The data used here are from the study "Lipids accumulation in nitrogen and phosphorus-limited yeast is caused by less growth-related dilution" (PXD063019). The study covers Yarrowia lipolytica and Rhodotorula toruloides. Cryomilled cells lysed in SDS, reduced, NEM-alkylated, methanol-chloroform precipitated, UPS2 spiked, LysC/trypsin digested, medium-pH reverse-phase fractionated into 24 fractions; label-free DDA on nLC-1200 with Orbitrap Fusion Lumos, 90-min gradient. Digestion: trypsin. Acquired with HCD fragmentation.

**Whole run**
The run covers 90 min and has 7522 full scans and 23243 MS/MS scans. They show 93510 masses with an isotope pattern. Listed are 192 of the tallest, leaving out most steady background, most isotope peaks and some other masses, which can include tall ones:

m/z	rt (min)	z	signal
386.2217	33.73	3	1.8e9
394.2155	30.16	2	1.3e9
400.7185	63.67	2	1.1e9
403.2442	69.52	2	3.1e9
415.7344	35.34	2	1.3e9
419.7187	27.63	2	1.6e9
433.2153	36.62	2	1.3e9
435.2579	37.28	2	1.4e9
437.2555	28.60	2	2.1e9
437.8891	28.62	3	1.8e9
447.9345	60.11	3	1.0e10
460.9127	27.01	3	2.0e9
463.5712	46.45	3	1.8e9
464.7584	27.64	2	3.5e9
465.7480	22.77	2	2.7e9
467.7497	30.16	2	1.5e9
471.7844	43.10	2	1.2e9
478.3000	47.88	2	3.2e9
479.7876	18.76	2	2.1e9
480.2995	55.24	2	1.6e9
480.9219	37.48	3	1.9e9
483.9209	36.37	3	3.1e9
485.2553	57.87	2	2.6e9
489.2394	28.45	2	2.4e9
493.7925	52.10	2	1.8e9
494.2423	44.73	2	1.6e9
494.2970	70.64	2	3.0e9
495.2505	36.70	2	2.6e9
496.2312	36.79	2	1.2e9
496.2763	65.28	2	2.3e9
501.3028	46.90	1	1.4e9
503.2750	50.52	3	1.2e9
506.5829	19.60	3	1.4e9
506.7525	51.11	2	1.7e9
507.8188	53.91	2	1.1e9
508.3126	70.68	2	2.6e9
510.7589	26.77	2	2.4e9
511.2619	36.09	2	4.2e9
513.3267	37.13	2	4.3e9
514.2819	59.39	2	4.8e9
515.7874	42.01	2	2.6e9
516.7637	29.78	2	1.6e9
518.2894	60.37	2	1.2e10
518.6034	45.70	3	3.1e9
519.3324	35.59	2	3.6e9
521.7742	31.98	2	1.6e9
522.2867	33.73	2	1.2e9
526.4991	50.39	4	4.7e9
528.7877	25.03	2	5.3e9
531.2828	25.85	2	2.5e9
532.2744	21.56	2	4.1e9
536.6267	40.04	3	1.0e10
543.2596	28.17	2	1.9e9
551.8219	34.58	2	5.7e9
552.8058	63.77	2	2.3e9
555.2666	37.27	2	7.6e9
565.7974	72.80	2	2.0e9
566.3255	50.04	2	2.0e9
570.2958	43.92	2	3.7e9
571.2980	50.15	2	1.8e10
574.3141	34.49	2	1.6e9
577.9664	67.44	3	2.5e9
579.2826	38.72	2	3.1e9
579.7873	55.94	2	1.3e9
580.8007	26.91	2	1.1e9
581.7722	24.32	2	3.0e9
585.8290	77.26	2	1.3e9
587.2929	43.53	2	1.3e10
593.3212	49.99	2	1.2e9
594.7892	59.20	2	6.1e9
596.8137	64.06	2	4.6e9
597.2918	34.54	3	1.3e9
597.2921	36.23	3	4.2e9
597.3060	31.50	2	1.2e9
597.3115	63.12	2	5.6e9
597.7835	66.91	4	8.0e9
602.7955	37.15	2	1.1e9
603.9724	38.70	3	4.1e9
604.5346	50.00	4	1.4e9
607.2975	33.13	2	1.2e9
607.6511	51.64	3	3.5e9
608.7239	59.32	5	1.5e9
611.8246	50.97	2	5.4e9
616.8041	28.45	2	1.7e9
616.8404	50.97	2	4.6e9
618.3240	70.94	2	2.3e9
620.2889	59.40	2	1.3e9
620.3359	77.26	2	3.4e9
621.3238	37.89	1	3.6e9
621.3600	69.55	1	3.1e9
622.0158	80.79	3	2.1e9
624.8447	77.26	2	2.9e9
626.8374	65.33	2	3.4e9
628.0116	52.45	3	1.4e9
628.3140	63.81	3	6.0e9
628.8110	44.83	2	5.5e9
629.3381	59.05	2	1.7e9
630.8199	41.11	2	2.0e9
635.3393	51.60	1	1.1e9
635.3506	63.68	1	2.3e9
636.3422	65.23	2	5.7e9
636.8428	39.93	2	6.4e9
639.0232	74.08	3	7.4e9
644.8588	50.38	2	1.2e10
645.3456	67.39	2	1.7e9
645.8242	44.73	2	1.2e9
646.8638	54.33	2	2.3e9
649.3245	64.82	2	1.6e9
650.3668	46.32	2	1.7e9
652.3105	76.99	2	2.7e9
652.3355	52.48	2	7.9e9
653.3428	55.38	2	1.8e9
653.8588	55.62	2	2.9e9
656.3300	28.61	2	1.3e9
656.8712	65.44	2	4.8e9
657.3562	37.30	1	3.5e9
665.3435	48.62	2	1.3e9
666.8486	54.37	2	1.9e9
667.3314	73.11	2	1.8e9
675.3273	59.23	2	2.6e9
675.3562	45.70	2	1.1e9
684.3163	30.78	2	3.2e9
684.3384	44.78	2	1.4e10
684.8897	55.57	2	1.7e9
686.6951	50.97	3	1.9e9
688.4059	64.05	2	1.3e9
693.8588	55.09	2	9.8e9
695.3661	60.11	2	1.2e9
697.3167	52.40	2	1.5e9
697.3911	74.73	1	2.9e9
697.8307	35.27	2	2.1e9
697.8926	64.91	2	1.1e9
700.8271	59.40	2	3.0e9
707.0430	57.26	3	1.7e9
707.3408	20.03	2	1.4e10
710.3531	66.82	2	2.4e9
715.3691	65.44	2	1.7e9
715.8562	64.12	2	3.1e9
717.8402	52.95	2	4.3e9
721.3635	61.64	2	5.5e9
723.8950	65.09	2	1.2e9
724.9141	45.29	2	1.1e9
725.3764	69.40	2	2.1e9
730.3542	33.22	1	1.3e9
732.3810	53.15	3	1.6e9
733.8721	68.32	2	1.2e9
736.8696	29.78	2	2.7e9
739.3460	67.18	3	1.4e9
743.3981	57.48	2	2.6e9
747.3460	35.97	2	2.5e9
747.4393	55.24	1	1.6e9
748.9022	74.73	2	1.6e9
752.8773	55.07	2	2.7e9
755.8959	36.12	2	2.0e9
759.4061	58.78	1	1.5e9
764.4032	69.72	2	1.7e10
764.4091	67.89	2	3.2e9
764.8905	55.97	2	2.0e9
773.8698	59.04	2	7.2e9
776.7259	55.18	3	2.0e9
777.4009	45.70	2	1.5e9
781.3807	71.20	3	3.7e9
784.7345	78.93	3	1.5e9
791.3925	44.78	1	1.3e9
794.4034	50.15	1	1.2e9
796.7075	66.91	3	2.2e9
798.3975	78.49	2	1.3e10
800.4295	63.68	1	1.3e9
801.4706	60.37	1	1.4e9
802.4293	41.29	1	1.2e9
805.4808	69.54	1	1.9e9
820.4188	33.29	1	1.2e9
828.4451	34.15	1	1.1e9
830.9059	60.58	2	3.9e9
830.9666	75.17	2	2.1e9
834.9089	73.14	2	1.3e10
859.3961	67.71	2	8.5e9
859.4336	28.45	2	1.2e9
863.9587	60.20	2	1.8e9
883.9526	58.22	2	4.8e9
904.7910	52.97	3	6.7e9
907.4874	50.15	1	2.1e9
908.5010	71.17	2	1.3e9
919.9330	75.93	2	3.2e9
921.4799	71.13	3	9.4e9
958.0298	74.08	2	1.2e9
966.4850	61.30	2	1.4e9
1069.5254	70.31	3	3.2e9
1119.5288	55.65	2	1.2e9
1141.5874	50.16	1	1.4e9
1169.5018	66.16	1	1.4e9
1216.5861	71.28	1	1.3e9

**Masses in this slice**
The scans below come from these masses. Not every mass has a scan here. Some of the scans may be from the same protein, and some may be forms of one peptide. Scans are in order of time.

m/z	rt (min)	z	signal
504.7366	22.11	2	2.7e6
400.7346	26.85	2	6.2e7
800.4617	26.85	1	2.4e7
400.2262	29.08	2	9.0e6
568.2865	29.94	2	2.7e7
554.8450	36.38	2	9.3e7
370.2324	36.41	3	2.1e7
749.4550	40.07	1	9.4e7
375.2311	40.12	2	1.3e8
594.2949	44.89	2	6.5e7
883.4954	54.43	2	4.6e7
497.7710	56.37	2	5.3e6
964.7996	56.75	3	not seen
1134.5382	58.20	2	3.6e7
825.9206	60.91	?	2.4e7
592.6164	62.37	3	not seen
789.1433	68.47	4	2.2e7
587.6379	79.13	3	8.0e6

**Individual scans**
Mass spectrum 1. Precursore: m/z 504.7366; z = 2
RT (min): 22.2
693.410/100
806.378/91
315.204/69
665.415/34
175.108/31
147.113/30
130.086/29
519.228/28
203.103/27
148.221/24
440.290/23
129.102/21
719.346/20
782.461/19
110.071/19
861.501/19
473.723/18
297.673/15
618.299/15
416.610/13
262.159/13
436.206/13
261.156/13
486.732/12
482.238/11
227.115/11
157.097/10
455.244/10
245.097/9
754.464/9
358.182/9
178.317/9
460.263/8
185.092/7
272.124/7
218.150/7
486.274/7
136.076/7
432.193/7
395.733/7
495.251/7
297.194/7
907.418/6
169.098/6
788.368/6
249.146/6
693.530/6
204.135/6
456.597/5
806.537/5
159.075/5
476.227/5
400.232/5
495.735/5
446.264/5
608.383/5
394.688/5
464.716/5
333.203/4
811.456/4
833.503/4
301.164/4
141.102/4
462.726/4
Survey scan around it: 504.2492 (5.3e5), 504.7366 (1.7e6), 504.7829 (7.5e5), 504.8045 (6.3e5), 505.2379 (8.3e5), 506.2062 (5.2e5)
Peak assignments:
147.113: y1 +K
204.135: y2 +G
432.193: y3 +C[+125.0477]
519.228: y4 +S
618.299: y5 +V
719.346: y6 +T
806.378: y7 +S
907.418: y8 +T
203.103: b2 +TT
129.102: y1-H2O
130.086: y1-NH3
788.368: y7-H2O
394.688: y7-H2O^2
185.092: b2-H2O
272.124: b3-H2O
175.108: a2
495.735: precursor-H2O^2
Peptide call: TTSTVSC[+125.0477]GK, 99%
Protein: Lactonase, 7-bladed beta-propeller-domain containing protein (FGENESH: predicted gene_5.337, A0A0K3CI89)

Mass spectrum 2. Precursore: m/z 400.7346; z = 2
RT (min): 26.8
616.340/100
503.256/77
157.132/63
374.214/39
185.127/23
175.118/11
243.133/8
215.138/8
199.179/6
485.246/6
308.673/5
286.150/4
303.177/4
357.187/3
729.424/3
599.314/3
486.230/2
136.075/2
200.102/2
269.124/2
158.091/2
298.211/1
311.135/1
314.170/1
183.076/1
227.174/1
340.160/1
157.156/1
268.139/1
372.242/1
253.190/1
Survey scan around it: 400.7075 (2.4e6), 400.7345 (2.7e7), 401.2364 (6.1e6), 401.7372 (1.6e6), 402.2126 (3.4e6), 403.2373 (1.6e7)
Peak assignments:
175.118: y1 +R
303.177: y2 +Q
374.214: y3 +A
503.256: y4 +E
616.340: y5 +I
308.673: y5^2
729.424: y6 +L
185.127: b2 +AL
298.211: b3 +I
158.091: y1-NH3
286.150: y2-NH3
357.187: y3-NH3
485.246: y4-H2O
486.230: y4-NH3
599.314: y5-NH3
157.132: a2
199.179: int. LI-CO
200.102: int. AQ
215.138: int. IE-CO
227.174: int. LI
243.133: int. IE
314.170: int. IEA
Peptide call: ALIEAQR, 99%
Protein: Chromatin modification-related protein EAF3 (FGENESH: predicted gene_9.269, A0A0K3CK49)

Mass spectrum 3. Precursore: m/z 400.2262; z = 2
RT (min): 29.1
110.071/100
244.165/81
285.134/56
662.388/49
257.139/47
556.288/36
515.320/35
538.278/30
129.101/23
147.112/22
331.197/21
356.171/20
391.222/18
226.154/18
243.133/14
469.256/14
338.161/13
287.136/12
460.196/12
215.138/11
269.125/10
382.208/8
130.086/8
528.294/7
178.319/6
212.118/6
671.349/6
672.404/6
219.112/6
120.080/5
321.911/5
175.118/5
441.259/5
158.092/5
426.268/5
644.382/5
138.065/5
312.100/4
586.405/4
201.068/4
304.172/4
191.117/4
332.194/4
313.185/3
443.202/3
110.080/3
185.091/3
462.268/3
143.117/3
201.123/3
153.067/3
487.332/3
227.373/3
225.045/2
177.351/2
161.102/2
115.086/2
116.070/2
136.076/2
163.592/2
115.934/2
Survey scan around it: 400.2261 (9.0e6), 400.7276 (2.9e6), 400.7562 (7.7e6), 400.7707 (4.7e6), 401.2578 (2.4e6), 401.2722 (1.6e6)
Peak assignments:
147.112: y1 +K
244.165: y2 +P
331.197: y3 +S
515.320: y5 +AL
662.388: y6 +F
285.134: b2 +HF
356.171: b3 +A
469.256: b4 +L
556.288: b5 +S
129.101: y1-H2O
130.086: y1-NH3
226.154: y2-H2O
313.185: y3-H2O
426.268: y4-H2O
644.382: y6-H2O
338.161: b3-H2O
538.278: b5-H2O
257.139: a2
441.259: a4
528.294: a5
391.222: precursor-H2O^2
185.091: int. SP
191.117: int. FA-CO
201.123: int. LS
219.112: int. FA
332.194: int. FAL
110.071: imm. H
120.080: imm. F
Peptide call: HFALSPK, 99%
Protein: Lactonase, 7-bladed beta-propeller-domain containing protein (FGENESH: predicted gene_5.337, A0A0K3CI89)

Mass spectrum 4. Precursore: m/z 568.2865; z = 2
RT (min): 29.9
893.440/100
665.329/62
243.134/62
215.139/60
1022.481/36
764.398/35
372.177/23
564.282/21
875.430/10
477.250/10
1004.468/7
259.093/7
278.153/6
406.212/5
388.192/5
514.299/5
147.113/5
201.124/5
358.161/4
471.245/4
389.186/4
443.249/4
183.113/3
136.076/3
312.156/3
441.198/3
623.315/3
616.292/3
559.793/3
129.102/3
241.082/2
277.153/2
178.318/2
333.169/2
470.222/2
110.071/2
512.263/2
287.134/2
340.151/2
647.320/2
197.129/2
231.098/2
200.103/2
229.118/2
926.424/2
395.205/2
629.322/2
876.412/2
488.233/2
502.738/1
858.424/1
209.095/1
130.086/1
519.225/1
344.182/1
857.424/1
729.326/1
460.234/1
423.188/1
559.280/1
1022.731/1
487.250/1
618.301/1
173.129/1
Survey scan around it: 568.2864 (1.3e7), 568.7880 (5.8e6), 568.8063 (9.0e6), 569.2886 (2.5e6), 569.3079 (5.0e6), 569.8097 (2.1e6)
Peak assignments:
147.113: y1 +K
278.153: y2 +M
406.212: y3 +Q
477.250: y4 +A
564.282: y5 +S
665.329: y6 +T
333.169: y6^2
764.398: y7 +V
893.440: y8 +E
1022.481: y9 +E
243.134: b2 +IE
372.177: b3 +E
471.245: b4 +V
858.424: b8
129.102: y1-H2O
130.086: y1-NH3
389.186: y3-NH3
647.320: y6-H2O
875.430: y8-H2O
876.412: y8-NH3
1004.468: y9-H2O
502.738: y9-H2O^2
215.139: a2
344.182: a3
443.249: a4
559.280: precursor-H2O^2
173.129: int. VT-CO
183.113: int. VT-H2O
200.103: int. AQ
201.124: int. VT
229.118: int. EV
231.098: int. EE-CO
241.082: int. EE-H2O
259.093: int. EE
287.134: int. SAQ
340.151: int. EEV-H2O
358.161: int. EEV
Peptide call: IEEVTSAQMK, 99%
Protein: BY PROTMAP: gi|647395577|emb|CDR37101.1| RHTO0S02e10792g1_1 [Rhodosporidium toruloides] (FGENESH: predicted gene_1.112, A0A0K3CAT2)

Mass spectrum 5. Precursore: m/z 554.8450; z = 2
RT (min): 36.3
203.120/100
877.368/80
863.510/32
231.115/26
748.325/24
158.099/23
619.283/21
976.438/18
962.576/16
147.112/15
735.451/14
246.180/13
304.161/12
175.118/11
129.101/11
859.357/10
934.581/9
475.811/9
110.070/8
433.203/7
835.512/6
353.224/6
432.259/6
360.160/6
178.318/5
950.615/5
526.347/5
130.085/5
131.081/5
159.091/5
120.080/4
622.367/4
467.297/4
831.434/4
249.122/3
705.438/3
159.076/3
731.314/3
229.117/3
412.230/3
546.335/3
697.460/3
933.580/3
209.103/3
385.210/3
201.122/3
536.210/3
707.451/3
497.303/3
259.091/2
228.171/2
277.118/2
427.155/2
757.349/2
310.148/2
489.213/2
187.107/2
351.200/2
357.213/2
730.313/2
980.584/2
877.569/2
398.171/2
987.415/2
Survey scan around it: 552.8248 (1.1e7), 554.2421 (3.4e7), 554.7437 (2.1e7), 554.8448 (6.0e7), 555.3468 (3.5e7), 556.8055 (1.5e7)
Peak assignments:
147.112: y1 +K
246.180: y2 +V
697.460: y6
950.615: y8 +PR
475.811: y8^2
159.076: b2 +SA
412.230: b4 +PR
622.367: b6 +PL
735.451: b7 +L
863.510: b8 +Q
432.259: b8^2
962.576: b9 +V
129.101: y1-H2O
130.085: y1-NH3
228.171: y2-H2O
357.213: y3-NH3
933.580: y8-NH3
467.297: y8-NH3^2
131.081: a2
707.451: a7
835.512: a8
934.581: a9
546.335: precursor-NH3^2
705.438: int. PRPLLQ
Peptide call: SAPRPLLQVK, 99%
Protein: BY PROTMAP: gi|472587392|gb|EMS24891.1| DNA topoisomerase 2-associated protein PAT1 [Rhodosporidium toruloides NP11] gi|647401322|emb|CDR47487.1| RHTO0S14e04192g1_1 [Rhodosporidium toruloides] (FGENESH: predicted gene_2.669, A0A0K3C7F9)

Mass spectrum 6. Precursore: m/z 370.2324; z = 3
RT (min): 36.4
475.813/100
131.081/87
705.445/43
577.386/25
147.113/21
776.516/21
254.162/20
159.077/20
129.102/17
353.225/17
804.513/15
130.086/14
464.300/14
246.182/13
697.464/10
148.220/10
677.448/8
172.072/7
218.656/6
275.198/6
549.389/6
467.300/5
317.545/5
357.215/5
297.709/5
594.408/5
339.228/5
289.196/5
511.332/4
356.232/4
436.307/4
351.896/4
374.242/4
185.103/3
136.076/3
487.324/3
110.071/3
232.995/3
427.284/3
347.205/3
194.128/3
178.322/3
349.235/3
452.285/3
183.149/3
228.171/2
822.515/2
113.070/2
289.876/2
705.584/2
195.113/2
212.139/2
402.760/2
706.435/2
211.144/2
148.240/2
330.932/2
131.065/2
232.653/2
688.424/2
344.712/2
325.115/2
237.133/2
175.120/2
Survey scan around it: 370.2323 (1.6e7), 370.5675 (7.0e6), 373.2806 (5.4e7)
Same neutral mass as scan 5, in a different charge state and at about the same time. The peaks in common include scan 5's b2, y1, y2, y6 and y8^2.
Peak assignments:
147.113: y1 +K
246.182: y2 +V
374.242: y3 +Q
487.324: y4 +L
697.464: y6 +PL
349.235: y6^2
427.284: y7^2 +R
475.813: y8^2 +P
317.545: y8^3
511.332: y9^2 +A
159.077: b2 +SA
129.102: y1-H2O
130.086: y1-NH3
228.171: y2-H2O
356.232: y3-H2O
357.215: y3-NH3
467.300: y8-NH3^2
131.081: a2
183.149: int. PL-CO
211.144: int. PL
254.162: int. PR
452.285: int. PLLQ
464.300: int. PRPL
577.386: int. PRPLL
705.445: int. PRPLLQ
Peptide call: SAPRPLLQVK, 99%
Protein: BY PROTMAP: gi|472587392|gb|EMS24891.1| DNA topoisomerase 2-associated protein PAT1 [Rhodosporidium toruloides NP11] gi|647401322|emb|CDR47487.1| RHTO0S14e04192g1_1 [Rhodosporidium toruloides] (FGENESH: predicted gene_2.669, A0A0K3C7F9)

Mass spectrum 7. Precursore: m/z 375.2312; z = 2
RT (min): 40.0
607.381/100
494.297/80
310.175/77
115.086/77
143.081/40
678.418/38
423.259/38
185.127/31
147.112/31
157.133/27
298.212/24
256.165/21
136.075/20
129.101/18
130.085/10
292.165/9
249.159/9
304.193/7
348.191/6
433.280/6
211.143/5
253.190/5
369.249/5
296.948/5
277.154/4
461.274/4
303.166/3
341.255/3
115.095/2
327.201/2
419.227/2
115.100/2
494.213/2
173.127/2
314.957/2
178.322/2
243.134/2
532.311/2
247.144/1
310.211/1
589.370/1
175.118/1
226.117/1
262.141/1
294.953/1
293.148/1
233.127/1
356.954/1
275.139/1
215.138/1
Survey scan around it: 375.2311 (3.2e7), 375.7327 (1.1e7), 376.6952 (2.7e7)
Peak assignments:
147.112: y1 +K
310.175: y2 +Y
423.259: y3 +L
494.297: y4 +A
607.381: y5 +L
304.193: y5^2
678.418: y6 +A
143.081: b2 +AA
256.165: b3 +L
327.201: b4 +A
129.101: y1-H2O
130.085: y1-NH3
292.165: y2-H2O
293.148: y2-NH3
115.086: a2
157.133: int. AL-CO
185.127: int. AL
249.159: int. LY-CO
277.154: int. LY
298.212: int. LAL
348.191: int. ALY
369.249: int. ALAL
461.274: int. LALY
136.075: imm. Y
Peptide call: AALALYK, 99%
Protein: RHTO0S02e12552g1_1 (RHTO0S_02e12552g, A0A061AJD5)

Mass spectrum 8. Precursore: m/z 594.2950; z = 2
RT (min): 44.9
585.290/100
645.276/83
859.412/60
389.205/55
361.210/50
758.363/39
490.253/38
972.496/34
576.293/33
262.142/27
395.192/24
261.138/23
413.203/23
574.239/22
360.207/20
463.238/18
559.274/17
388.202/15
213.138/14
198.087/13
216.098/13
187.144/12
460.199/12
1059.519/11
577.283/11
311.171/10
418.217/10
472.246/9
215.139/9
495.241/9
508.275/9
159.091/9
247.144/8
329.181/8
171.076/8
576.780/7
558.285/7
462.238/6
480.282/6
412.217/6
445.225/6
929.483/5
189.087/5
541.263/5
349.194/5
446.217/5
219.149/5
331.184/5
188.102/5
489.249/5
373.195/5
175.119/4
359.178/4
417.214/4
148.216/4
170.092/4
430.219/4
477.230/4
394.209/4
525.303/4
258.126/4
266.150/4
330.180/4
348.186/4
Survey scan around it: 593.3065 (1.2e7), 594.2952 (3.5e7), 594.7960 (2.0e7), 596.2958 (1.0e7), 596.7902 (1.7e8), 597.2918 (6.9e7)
Peak assignments:
175.119: y1 +R
460.199: y3 +GC[+125.0477]
574.239: y4 +N
645.276: y5 +A
758.363: y6 +I
859.412: y7 +T
972.496: y8 +L
1059.519: y9 +S
216.098: b2 +QS
329.181: b3 +L
198.087: b2-H2O
311.171: b3-H2O
412.217: b4-H2O
413.203: b4-NH3
525.303: b5-H2O
188.102: a2
585.290: precursor-H2O^2
187.144: int. LT-CO
215.139: int. LT
Peptide call: QSLTIANGC[+125.0477]R, 99%
Protein: E2 ubiquitin-conjugating enzyme (Rt10032_c03g1517, A0A511KAW0)

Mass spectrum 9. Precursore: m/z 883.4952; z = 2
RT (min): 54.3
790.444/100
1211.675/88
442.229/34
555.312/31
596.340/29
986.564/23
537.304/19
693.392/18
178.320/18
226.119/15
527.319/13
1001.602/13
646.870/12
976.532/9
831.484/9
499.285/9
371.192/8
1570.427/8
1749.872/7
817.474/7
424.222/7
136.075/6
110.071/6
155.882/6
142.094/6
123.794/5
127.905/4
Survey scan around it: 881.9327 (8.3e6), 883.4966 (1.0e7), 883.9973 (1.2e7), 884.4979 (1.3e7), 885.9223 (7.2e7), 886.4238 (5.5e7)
Peak assignments:
499.285: y5
596.340: y6 +P
693.392: y7 +P
790.444: y8 +P
986.564: y10 +PV
1211.675: y12 +PQ
371.192: b4
442.229: b5 +A
555.312: b6 +L
424.222: b5-H2O
537.304: b6-H2O
527.319: a6
226.119: int. PQ
Peptide call: TPTAALPQPVPPPPPASK, 90%
Protein: BY PROTMAP: gi|647395577|emb|CDR37101.1| RHTO0S02e10792g1_1 [Rhodosporidium toruloides] (FGENESH: predicted gene_1.112, A0A0K3CAT2)

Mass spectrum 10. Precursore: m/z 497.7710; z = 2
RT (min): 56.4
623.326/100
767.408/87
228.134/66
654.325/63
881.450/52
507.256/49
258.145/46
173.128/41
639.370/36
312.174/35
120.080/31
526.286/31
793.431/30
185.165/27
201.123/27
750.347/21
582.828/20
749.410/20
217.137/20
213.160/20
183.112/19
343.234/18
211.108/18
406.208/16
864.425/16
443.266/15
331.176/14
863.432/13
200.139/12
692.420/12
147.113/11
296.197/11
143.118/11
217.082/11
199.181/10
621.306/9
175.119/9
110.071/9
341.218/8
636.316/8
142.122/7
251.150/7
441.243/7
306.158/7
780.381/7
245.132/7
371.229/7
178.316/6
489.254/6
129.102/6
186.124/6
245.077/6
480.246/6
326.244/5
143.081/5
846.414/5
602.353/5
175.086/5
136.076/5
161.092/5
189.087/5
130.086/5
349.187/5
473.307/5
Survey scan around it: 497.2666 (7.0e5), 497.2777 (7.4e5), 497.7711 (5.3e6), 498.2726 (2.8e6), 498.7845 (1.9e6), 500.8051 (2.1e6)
Peak assignments:
147.113: y1 +K
654.325: y5
767.408: y6 +L
881.450: y7 +N
228.134: b2 +IN
341.218: b3 +L
129.102: y1-H2O
130.086: y1-NH3
186.124: y2-H2O
636.316: y5-H2O
863.432: y7-H2O
864.425: y7-NH3
211.108: b2-NH3
200.139: a2
489.254: precursor-NH3^2
136.076: imm. Y
Peptide call: INLYTWGK, 65% / something else, 35%
Protein: Uncharacterized protein (YALI1_A00574g, A0A1D8N378, Yarrowia lipolytica), if the peptide is right

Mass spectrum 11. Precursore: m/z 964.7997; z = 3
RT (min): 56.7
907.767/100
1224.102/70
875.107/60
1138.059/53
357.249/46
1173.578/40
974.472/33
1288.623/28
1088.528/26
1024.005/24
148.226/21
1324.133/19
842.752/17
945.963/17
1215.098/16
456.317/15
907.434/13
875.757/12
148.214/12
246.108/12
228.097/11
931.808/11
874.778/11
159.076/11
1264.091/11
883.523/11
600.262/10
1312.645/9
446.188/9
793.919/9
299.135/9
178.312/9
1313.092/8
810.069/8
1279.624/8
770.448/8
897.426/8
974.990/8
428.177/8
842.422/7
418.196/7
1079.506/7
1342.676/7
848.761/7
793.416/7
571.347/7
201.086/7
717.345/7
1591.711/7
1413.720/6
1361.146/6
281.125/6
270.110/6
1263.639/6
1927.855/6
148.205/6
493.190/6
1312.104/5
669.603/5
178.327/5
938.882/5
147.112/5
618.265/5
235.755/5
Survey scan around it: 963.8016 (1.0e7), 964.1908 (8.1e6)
Peak assignments:
147.112: y1 +K
357.249: y3 +PL
456.317: y4 +V
571.347: y5 +D
770.448: y7 +AQ
883.523: y8 +L
1342.676: y12
1413.720: y13 +A
897.426: y16^2 +HDQ
945.963: y17^2 +P
974.472: y18^2 +G
1024.005: y19^2 +V
1088.528: y20^2 +E
1138.059: y21^2 +V
1173.578: y22^2 +A
1224.102: y23^2 +T
1288.623: y24^2 +E
1324.133: y25^2 +A
159.076: b2 +TG
246.108: b3 +S
446.188: b5 +AE
618.265: b7 +TA
717.345: b8 +V
1215.098: y23-H2O^2
1279.624: y24-H2O^2
228.097: b3-H2O
299.135: b4-H2O
428.177: b5-H2O
600.262: b7-H2O
201.086: int. AE
Peptide call: TGSAETAVEVGPHDQADSQELAQDVPLK, 99%
Protein: Proteophosphoglycan ppg4 (FGENESH: predicted gene_10.33, A0A0K3CLM4)

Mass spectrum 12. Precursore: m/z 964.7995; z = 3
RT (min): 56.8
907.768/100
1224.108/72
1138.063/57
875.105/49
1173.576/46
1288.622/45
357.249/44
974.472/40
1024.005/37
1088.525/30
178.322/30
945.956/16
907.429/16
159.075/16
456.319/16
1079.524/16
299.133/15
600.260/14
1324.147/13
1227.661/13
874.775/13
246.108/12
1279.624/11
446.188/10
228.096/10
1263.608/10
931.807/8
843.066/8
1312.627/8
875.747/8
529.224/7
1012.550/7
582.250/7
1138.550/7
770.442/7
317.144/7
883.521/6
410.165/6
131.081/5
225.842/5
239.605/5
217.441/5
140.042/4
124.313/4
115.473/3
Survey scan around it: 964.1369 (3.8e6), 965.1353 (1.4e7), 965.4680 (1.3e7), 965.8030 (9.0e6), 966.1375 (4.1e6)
The same precursor as scan 11 and at about the same time. Recurring here: scan 11's y18^2, y19^2, y20^2, y21^2, y22^2, y23^2, y24^2 and y25^2.
Peak assignments:
357.249: y3 +PLK
456.319: y4 +V
770.442: y7 +AQD
883.521: y8 +L
1227.661: y11 +SQE
945.956: y17^2
974.472: y18^2 +G
1024.005: y19^2 +V
1088.525: y20^2 +E
1138.063: y21^2 +V
1173.576: y22^2 +A
1224.108: y23^2 +T
1288.622: y24^2 +E
1324.147: y25^2 +A
159.075: b2 +TG
246.108: b3 +S
317.144: b4 +A
446.188: b5 +E
1079.524: y20-H2O^2
1279.624: y24-H2O^2
228.096: b3-H2O
299.133: b4-H2O
529.224: b6-H2O
600.260: b7-H2O
131.081: a2
Peptide call: TGSAETAVEVGPHDQADSQELAQDVPLK, 99%
Protein: Proteophosphoglycan ppg4 (FGENESH: predicted gene_10.33, A0A0K3CLM4)

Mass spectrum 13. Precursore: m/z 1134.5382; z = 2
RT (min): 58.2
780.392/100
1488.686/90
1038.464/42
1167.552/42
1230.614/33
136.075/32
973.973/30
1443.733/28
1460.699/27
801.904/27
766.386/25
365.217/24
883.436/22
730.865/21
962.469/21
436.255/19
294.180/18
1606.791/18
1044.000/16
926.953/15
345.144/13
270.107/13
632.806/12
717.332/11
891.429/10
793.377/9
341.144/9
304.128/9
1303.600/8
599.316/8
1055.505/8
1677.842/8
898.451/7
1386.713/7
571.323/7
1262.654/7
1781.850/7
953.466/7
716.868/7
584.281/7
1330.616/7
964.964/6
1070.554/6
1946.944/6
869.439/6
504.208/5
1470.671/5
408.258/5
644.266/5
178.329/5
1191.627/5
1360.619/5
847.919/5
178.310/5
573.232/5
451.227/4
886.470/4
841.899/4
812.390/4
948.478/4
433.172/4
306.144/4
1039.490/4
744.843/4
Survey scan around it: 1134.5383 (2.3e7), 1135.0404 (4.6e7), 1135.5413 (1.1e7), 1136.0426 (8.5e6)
Peak assignments:
345.144: y2 +YY
780.392: y7
1230.614: y12
1386.713: y13 +R
1443.733: y14 +G
1606.791: y15 +Y
1677.842: y16 +A
1946.944: y19 +PGD
973.973: y19^2
1055.505: y20^2 +Y
1038.464: b10
1303.600: b13 +PPA
1360.619: b14 +G
1488.686: b15 +Q
744.843: b15^2
793.377: b16^2 +P
841.899: b17^2 +P
1781.850: b18 +V
891.429: b18^2
926.953: b19^2 +A
962.469: b20^2 +A
1044.000: b21^2 +Y
964.964: y19-H2O^2
304.128: b3-H2O
573.232: b6-H2O
644.266: b7-H2O
1470.671: b15-H2O
953.466: b20-H2O^2
1460.699: a15
270.107: int. PGD
294.180: int. PPV
306.144: int. AAY
341.144: int. PGDA
365.217: int. PPVA
433.172: int. YPGD
436.255: int. PPVAA
451.227: int. PPAGQ
504.208: int. PGDAY
599.316: int. PPVAAY
136.075: imm. Y
Peptide call: ASYPGDAYGRPPAGQPPVAAYY, 99%
Protein: Uncharacterized protein (FGENESH: predicted gene_7.277, A0A0K3CLE9)

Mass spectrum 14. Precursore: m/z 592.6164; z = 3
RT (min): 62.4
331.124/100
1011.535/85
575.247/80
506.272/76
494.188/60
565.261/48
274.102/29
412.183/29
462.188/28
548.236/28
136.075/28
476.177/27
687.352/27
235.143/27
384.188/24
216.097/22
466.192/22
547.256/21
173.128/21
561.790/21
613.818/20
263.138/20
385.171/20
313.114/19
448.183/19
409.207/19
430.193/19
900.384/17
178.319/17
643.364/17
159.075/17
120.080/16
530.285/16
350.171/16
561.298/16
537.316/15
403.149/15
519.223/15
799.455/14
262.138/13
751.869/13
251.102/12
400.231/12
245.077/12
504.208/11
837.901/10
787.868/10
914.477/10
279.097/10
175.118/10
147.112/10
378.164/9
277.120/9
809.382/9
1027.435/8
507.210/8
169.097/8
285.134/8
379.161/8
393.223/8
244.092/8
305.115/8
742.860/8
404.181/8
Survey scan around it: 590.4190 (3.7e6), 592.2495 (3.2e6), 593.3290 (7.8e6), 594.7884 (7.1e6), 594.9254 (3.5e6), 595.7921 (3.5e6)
Peak assignments:
175.118: y1 +R
393.223: y3 +AF
530.285: y4 +H
643.364: y5 +L
799.455: y7 +GV
400.231: y7^2
914.477: y8 +D
1011.535: y9 +P
506.272: y9^2
613.818: y11^2 +SQ
687.352: y12^2 +F
751.869: y13^2 +E
809.382: y14^2 +D
837.901: y15^2 +G
159.075: b2 +TG
274.102: b3 +D
403.149: b4 +E
561.298: y10-H2O^2
561.790: y10-NH3^2
742.860: y13-H2O^2
120.080: imm. F
Peptide call: TGDEFSQPDGVLHAFR, 99%
Protein: Lactonase, 7-bladed beta-propeller-domain containing protein (FGENESH: predicted gene_5.337, A0A0K3CI89)

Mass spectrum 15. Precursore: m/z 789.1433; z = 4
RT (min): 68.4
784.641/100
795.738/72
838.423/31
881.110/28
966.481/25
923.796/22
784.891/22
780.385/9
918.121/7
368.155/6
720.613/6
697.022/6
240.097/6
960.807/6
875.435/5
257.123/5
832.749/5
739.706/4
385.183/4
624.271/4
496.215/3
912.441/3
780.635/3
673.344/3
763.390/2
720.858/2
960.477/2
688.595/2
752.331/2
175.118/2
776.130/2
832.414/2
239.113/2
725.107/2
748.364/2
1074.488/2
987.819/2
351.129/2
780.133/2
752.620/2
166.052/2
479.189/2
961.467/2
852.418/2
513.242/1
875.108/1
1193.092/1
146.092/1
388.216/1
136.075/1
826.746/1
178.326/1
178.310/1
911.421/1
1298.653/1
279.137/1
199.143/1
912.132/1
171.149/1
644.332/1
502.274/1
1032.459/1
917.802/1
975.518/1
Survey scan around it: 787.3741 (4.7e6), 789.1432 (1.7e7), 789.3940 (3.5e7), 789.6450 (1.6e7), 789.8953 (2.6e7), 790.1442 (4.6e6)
Peak assignments:
175.118: y1 +R
388.216: y6^2
502.274: y8^2 +VE
852.418: y14^2
644.332: y16^3 +AR
673.344: y17^3 +S
697.022: y18^3 +A
739.706: y19^3 +Q
763.390: y20^3 +A
795.738: y21^3 +P
838.423: y22^3 +Q
881.110: y23^3 +Q
923.796: y24^3 +Q
966.481: y25^3 +Q
257.123: b2 +QQ
385.183: b3 +Q
513.242: b4 +Q
239.113: b2-H2O
240.097: b2-NH3
368.155: b3-NH3
496.215: b4-NH3
624.271: b5-NH3
752.331: b6-NH3
784.641: precursor-H2O^4
784.891: precursor-NH3^4
Peptide call: QQQQQQPAQASARPMTLEEVEAEMLRR, 99%
Protein: BY PROTMAP: gi|472587392|gb|EMS24891.1| DNA topoisomerase 2-associated protein PAT1 [Rhodosporidium toruloides NP11] gi|647401322|emb|CDR47487.1| RHTO0S14e04192g1_1 [Rhodosporidium toruloides] (FGENESH: predicted gene_2.669, A0A0K3C7F9)

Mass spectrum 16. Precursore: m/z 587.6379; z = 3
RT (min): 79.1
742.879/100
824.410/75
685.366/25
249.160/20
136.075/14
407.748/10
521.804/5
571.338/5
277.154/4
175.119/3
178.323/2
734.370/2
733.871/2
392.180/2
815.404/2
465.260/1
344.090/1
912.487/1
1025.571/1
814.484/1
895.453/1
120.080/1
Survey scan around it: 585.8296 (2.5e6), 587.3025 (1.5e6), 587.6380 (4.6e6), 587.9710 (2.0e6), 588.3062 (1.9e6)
Peak assignments:
175.119: y1 +R
814.484: y6
407.748: y6^2
465.260: y7^2 +D
521.804: y8^2 +L
571.338: y9^2 +V
685.366: y10^2 +C[+125.0477]
742.879: y11^2 +D
824.410: y12^2 +Y
277.154: b2 +IY
392.180: b3 +D
912.487: y7-NH3
1025.571: y8-NH3
733.871: y11-H2O^2
734.370: y11-NH3^2
815.404: y12-H2O^2
249.160: a2
344.090: int. DC[+125.0477]
136.075: imm. Y
Peptide call: IYDC[+125.0477]VLDLEQLRR, 99%
Protein: BY PROTMAP: gi|472587392|gb|EMS24891.1| DNA topoisomerase 2-associated protein PAT1 [Rhodosporidium toruloides NP11] gi|647401322|emb|CDR47487.1| RHTO0S14e04192g1_1 [Rhodosporidium toruloides] (FGENESH: predicted gene_2.669, A0A0K3C7F9)

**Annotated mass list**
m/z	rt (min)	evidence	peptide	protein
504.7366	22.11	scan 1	TTSTVSC[+125.0477]GK	Lactonase, 7-bladed beta-propeller-domain containing protein (A0A0K3CI89)
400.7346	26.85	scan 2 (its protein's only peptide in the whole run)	ALIEAQR	Chromatin modification-related protein EAF3 (A0A0K3CK49) (rests on one peptide)
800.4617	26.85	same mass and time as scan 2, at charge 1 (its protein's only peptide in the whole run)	ALIEAQR	Chromatin modification-related protein EAF3 (A0A0K3CK49) (rests on one peptide)
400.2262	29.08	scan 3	HFALSPK	Lactonase, 7-bladed beta-propeller-domain containing protein (A0A0K3CI89)
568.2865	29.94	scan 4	IEEVTSAQMK	BY PROTMAP: gi|647395577|emb|CDR37101.1| RHTO0S02e10792g1_1 [Rhodosporidium toruloides] (A0A0K3CAT2)
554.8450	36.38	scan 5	SAPRPLLQVK	BY PROTMAP: gi|472587392|gb|EMS24891.1| DNA topoisomerase 2-associated protein PAT1 [Rhodosporidium toruloides NP11] gi|647401322|emb|CDR47487.1| RHTO0S14e04192g1_1 [Rhodosporidium toruloides] (A0A0K3C7F9)
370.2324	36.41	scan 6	SAPRPLLQVK	BY PROTMAP: gi|472587392|gb|EMS24891.1| DNA topoisomerase 2-associated protein PAT1 [Rhodosporidium toruloides NP11] gi|647401322|emb|CDR47487.1| RHTO0S14e04192g1_1 [Rhodosporidium toruloides] (A0A0K3C7F9)
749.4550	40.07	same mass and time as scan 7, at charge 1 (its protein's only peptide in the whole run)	AALALYK	RHTO0S02e12552g1_1 (A0A061AJD5) (rests on one peptide)
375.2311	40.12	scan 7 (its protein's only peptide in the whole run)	AALALYK	RHTO0S02e12552g1_1 (A0A061AJD5) (rests on one peptide)
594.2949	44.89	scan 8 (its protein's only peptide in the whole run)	QSLTIANGC[+125.0477]R	E2 ubiquitin-conjugating enzyme (A0A511KAW0) (rests on one peptide)
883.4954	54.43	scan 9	TPTAALPQPVPPPPPASK	BY PROTMAP: gi|647395577|emb|CDR37101.1| RHTO0S02e10792g1_1 [Rhodosporidium toruloides] (A0A0K3CAT2)
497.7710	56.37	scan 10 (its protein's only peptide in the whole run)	INLYTWGK (uncertain)	Uncharacterized protein (A0A1D8N378), if the peptide is right (rests on one peptide)
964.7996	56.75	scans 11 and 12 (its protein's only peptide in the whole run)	TGSAETAVEVGPHDQADSQELAQDVPLK	Proteophosphoglycan ppg4 (A0A0K3CLM4) (rests on one peptide)
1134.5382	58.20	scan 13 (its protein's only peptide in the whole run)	ASYPGDAYGRPPAGQPPVAAYY	Uncharacterized protein (A0A0K3CLE9) (rests on one peptide)
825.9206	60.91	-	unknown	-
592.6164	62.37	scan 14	TGDEFSQPDGVLHAFR	Lactonase, 7-bladed beta-propeller-domain containing protein (A0A0K3CI89)
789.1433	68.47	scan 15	QQQQQQPAQASARPMTLEEVEAEMLRR	BY PROTMAP: gi|472587392|gb|EMS24891.1| DNA topoisomerase 2-associated protein PAT1 [Rhodosporidium toruloides NP11] gi|647401322|emb|CDR47487.1| RHTO0S14e04192g1_1 [Rhodosporidium toruloides] (A0A0K3C7F9)
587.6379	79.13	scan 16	IYDC[+125.0477]VLDLEQLRR	BY PROTMAP: gi|472587392|gb|EMS24891.1| DNA topoisomerase 2-associated protein PAT1 [Rhodosporidium toruloides NP11] gi|647401322|emb|CDR47487.1| RHTO0S14e04192g1_1 [Rhodosporidium toruloides] (A0A0K3C7F9)

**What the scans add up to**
- Scans 1, 3 and 14: 3 peptides of Lactonase, 7-bladed beta-propeller-domain containing protein (FGENESH: predicted gene_5.337, A0A0K3CI89). These scans cover residues 28-36, 52-67 and 317-323 of its 375 residues.
- Scans 4 and 9: 2 peptides of BY PROTMAP: gi|647395577|emb|CDR37101.1| RHTO0S02e10792g1_1 [Rhodosporidium toruloides] (FGENESH: predicted gene_1.112, A0A0K3CAT2). These scans cover residues 1055-1072 and 1256-1265 of its 1586 residues.
- Scans 5, 6, 15 and 16: 3 peptides of BY PROTMAP: gi|472587392|gb|EMS24891.1| DNA topoisomerase 2-associated protein PAT1 [Rhodosporidium toruloides NP11] gi|647401322|emb|CDR47487.1| RHTO0S14e04192g1_1 [Rhodosporidium toruloides] (FGENESH: predicted gene_2.669, A0A0K3C7F9). These scans cover residues 162-188, 564-573 and 664-676 of its 1023 residues.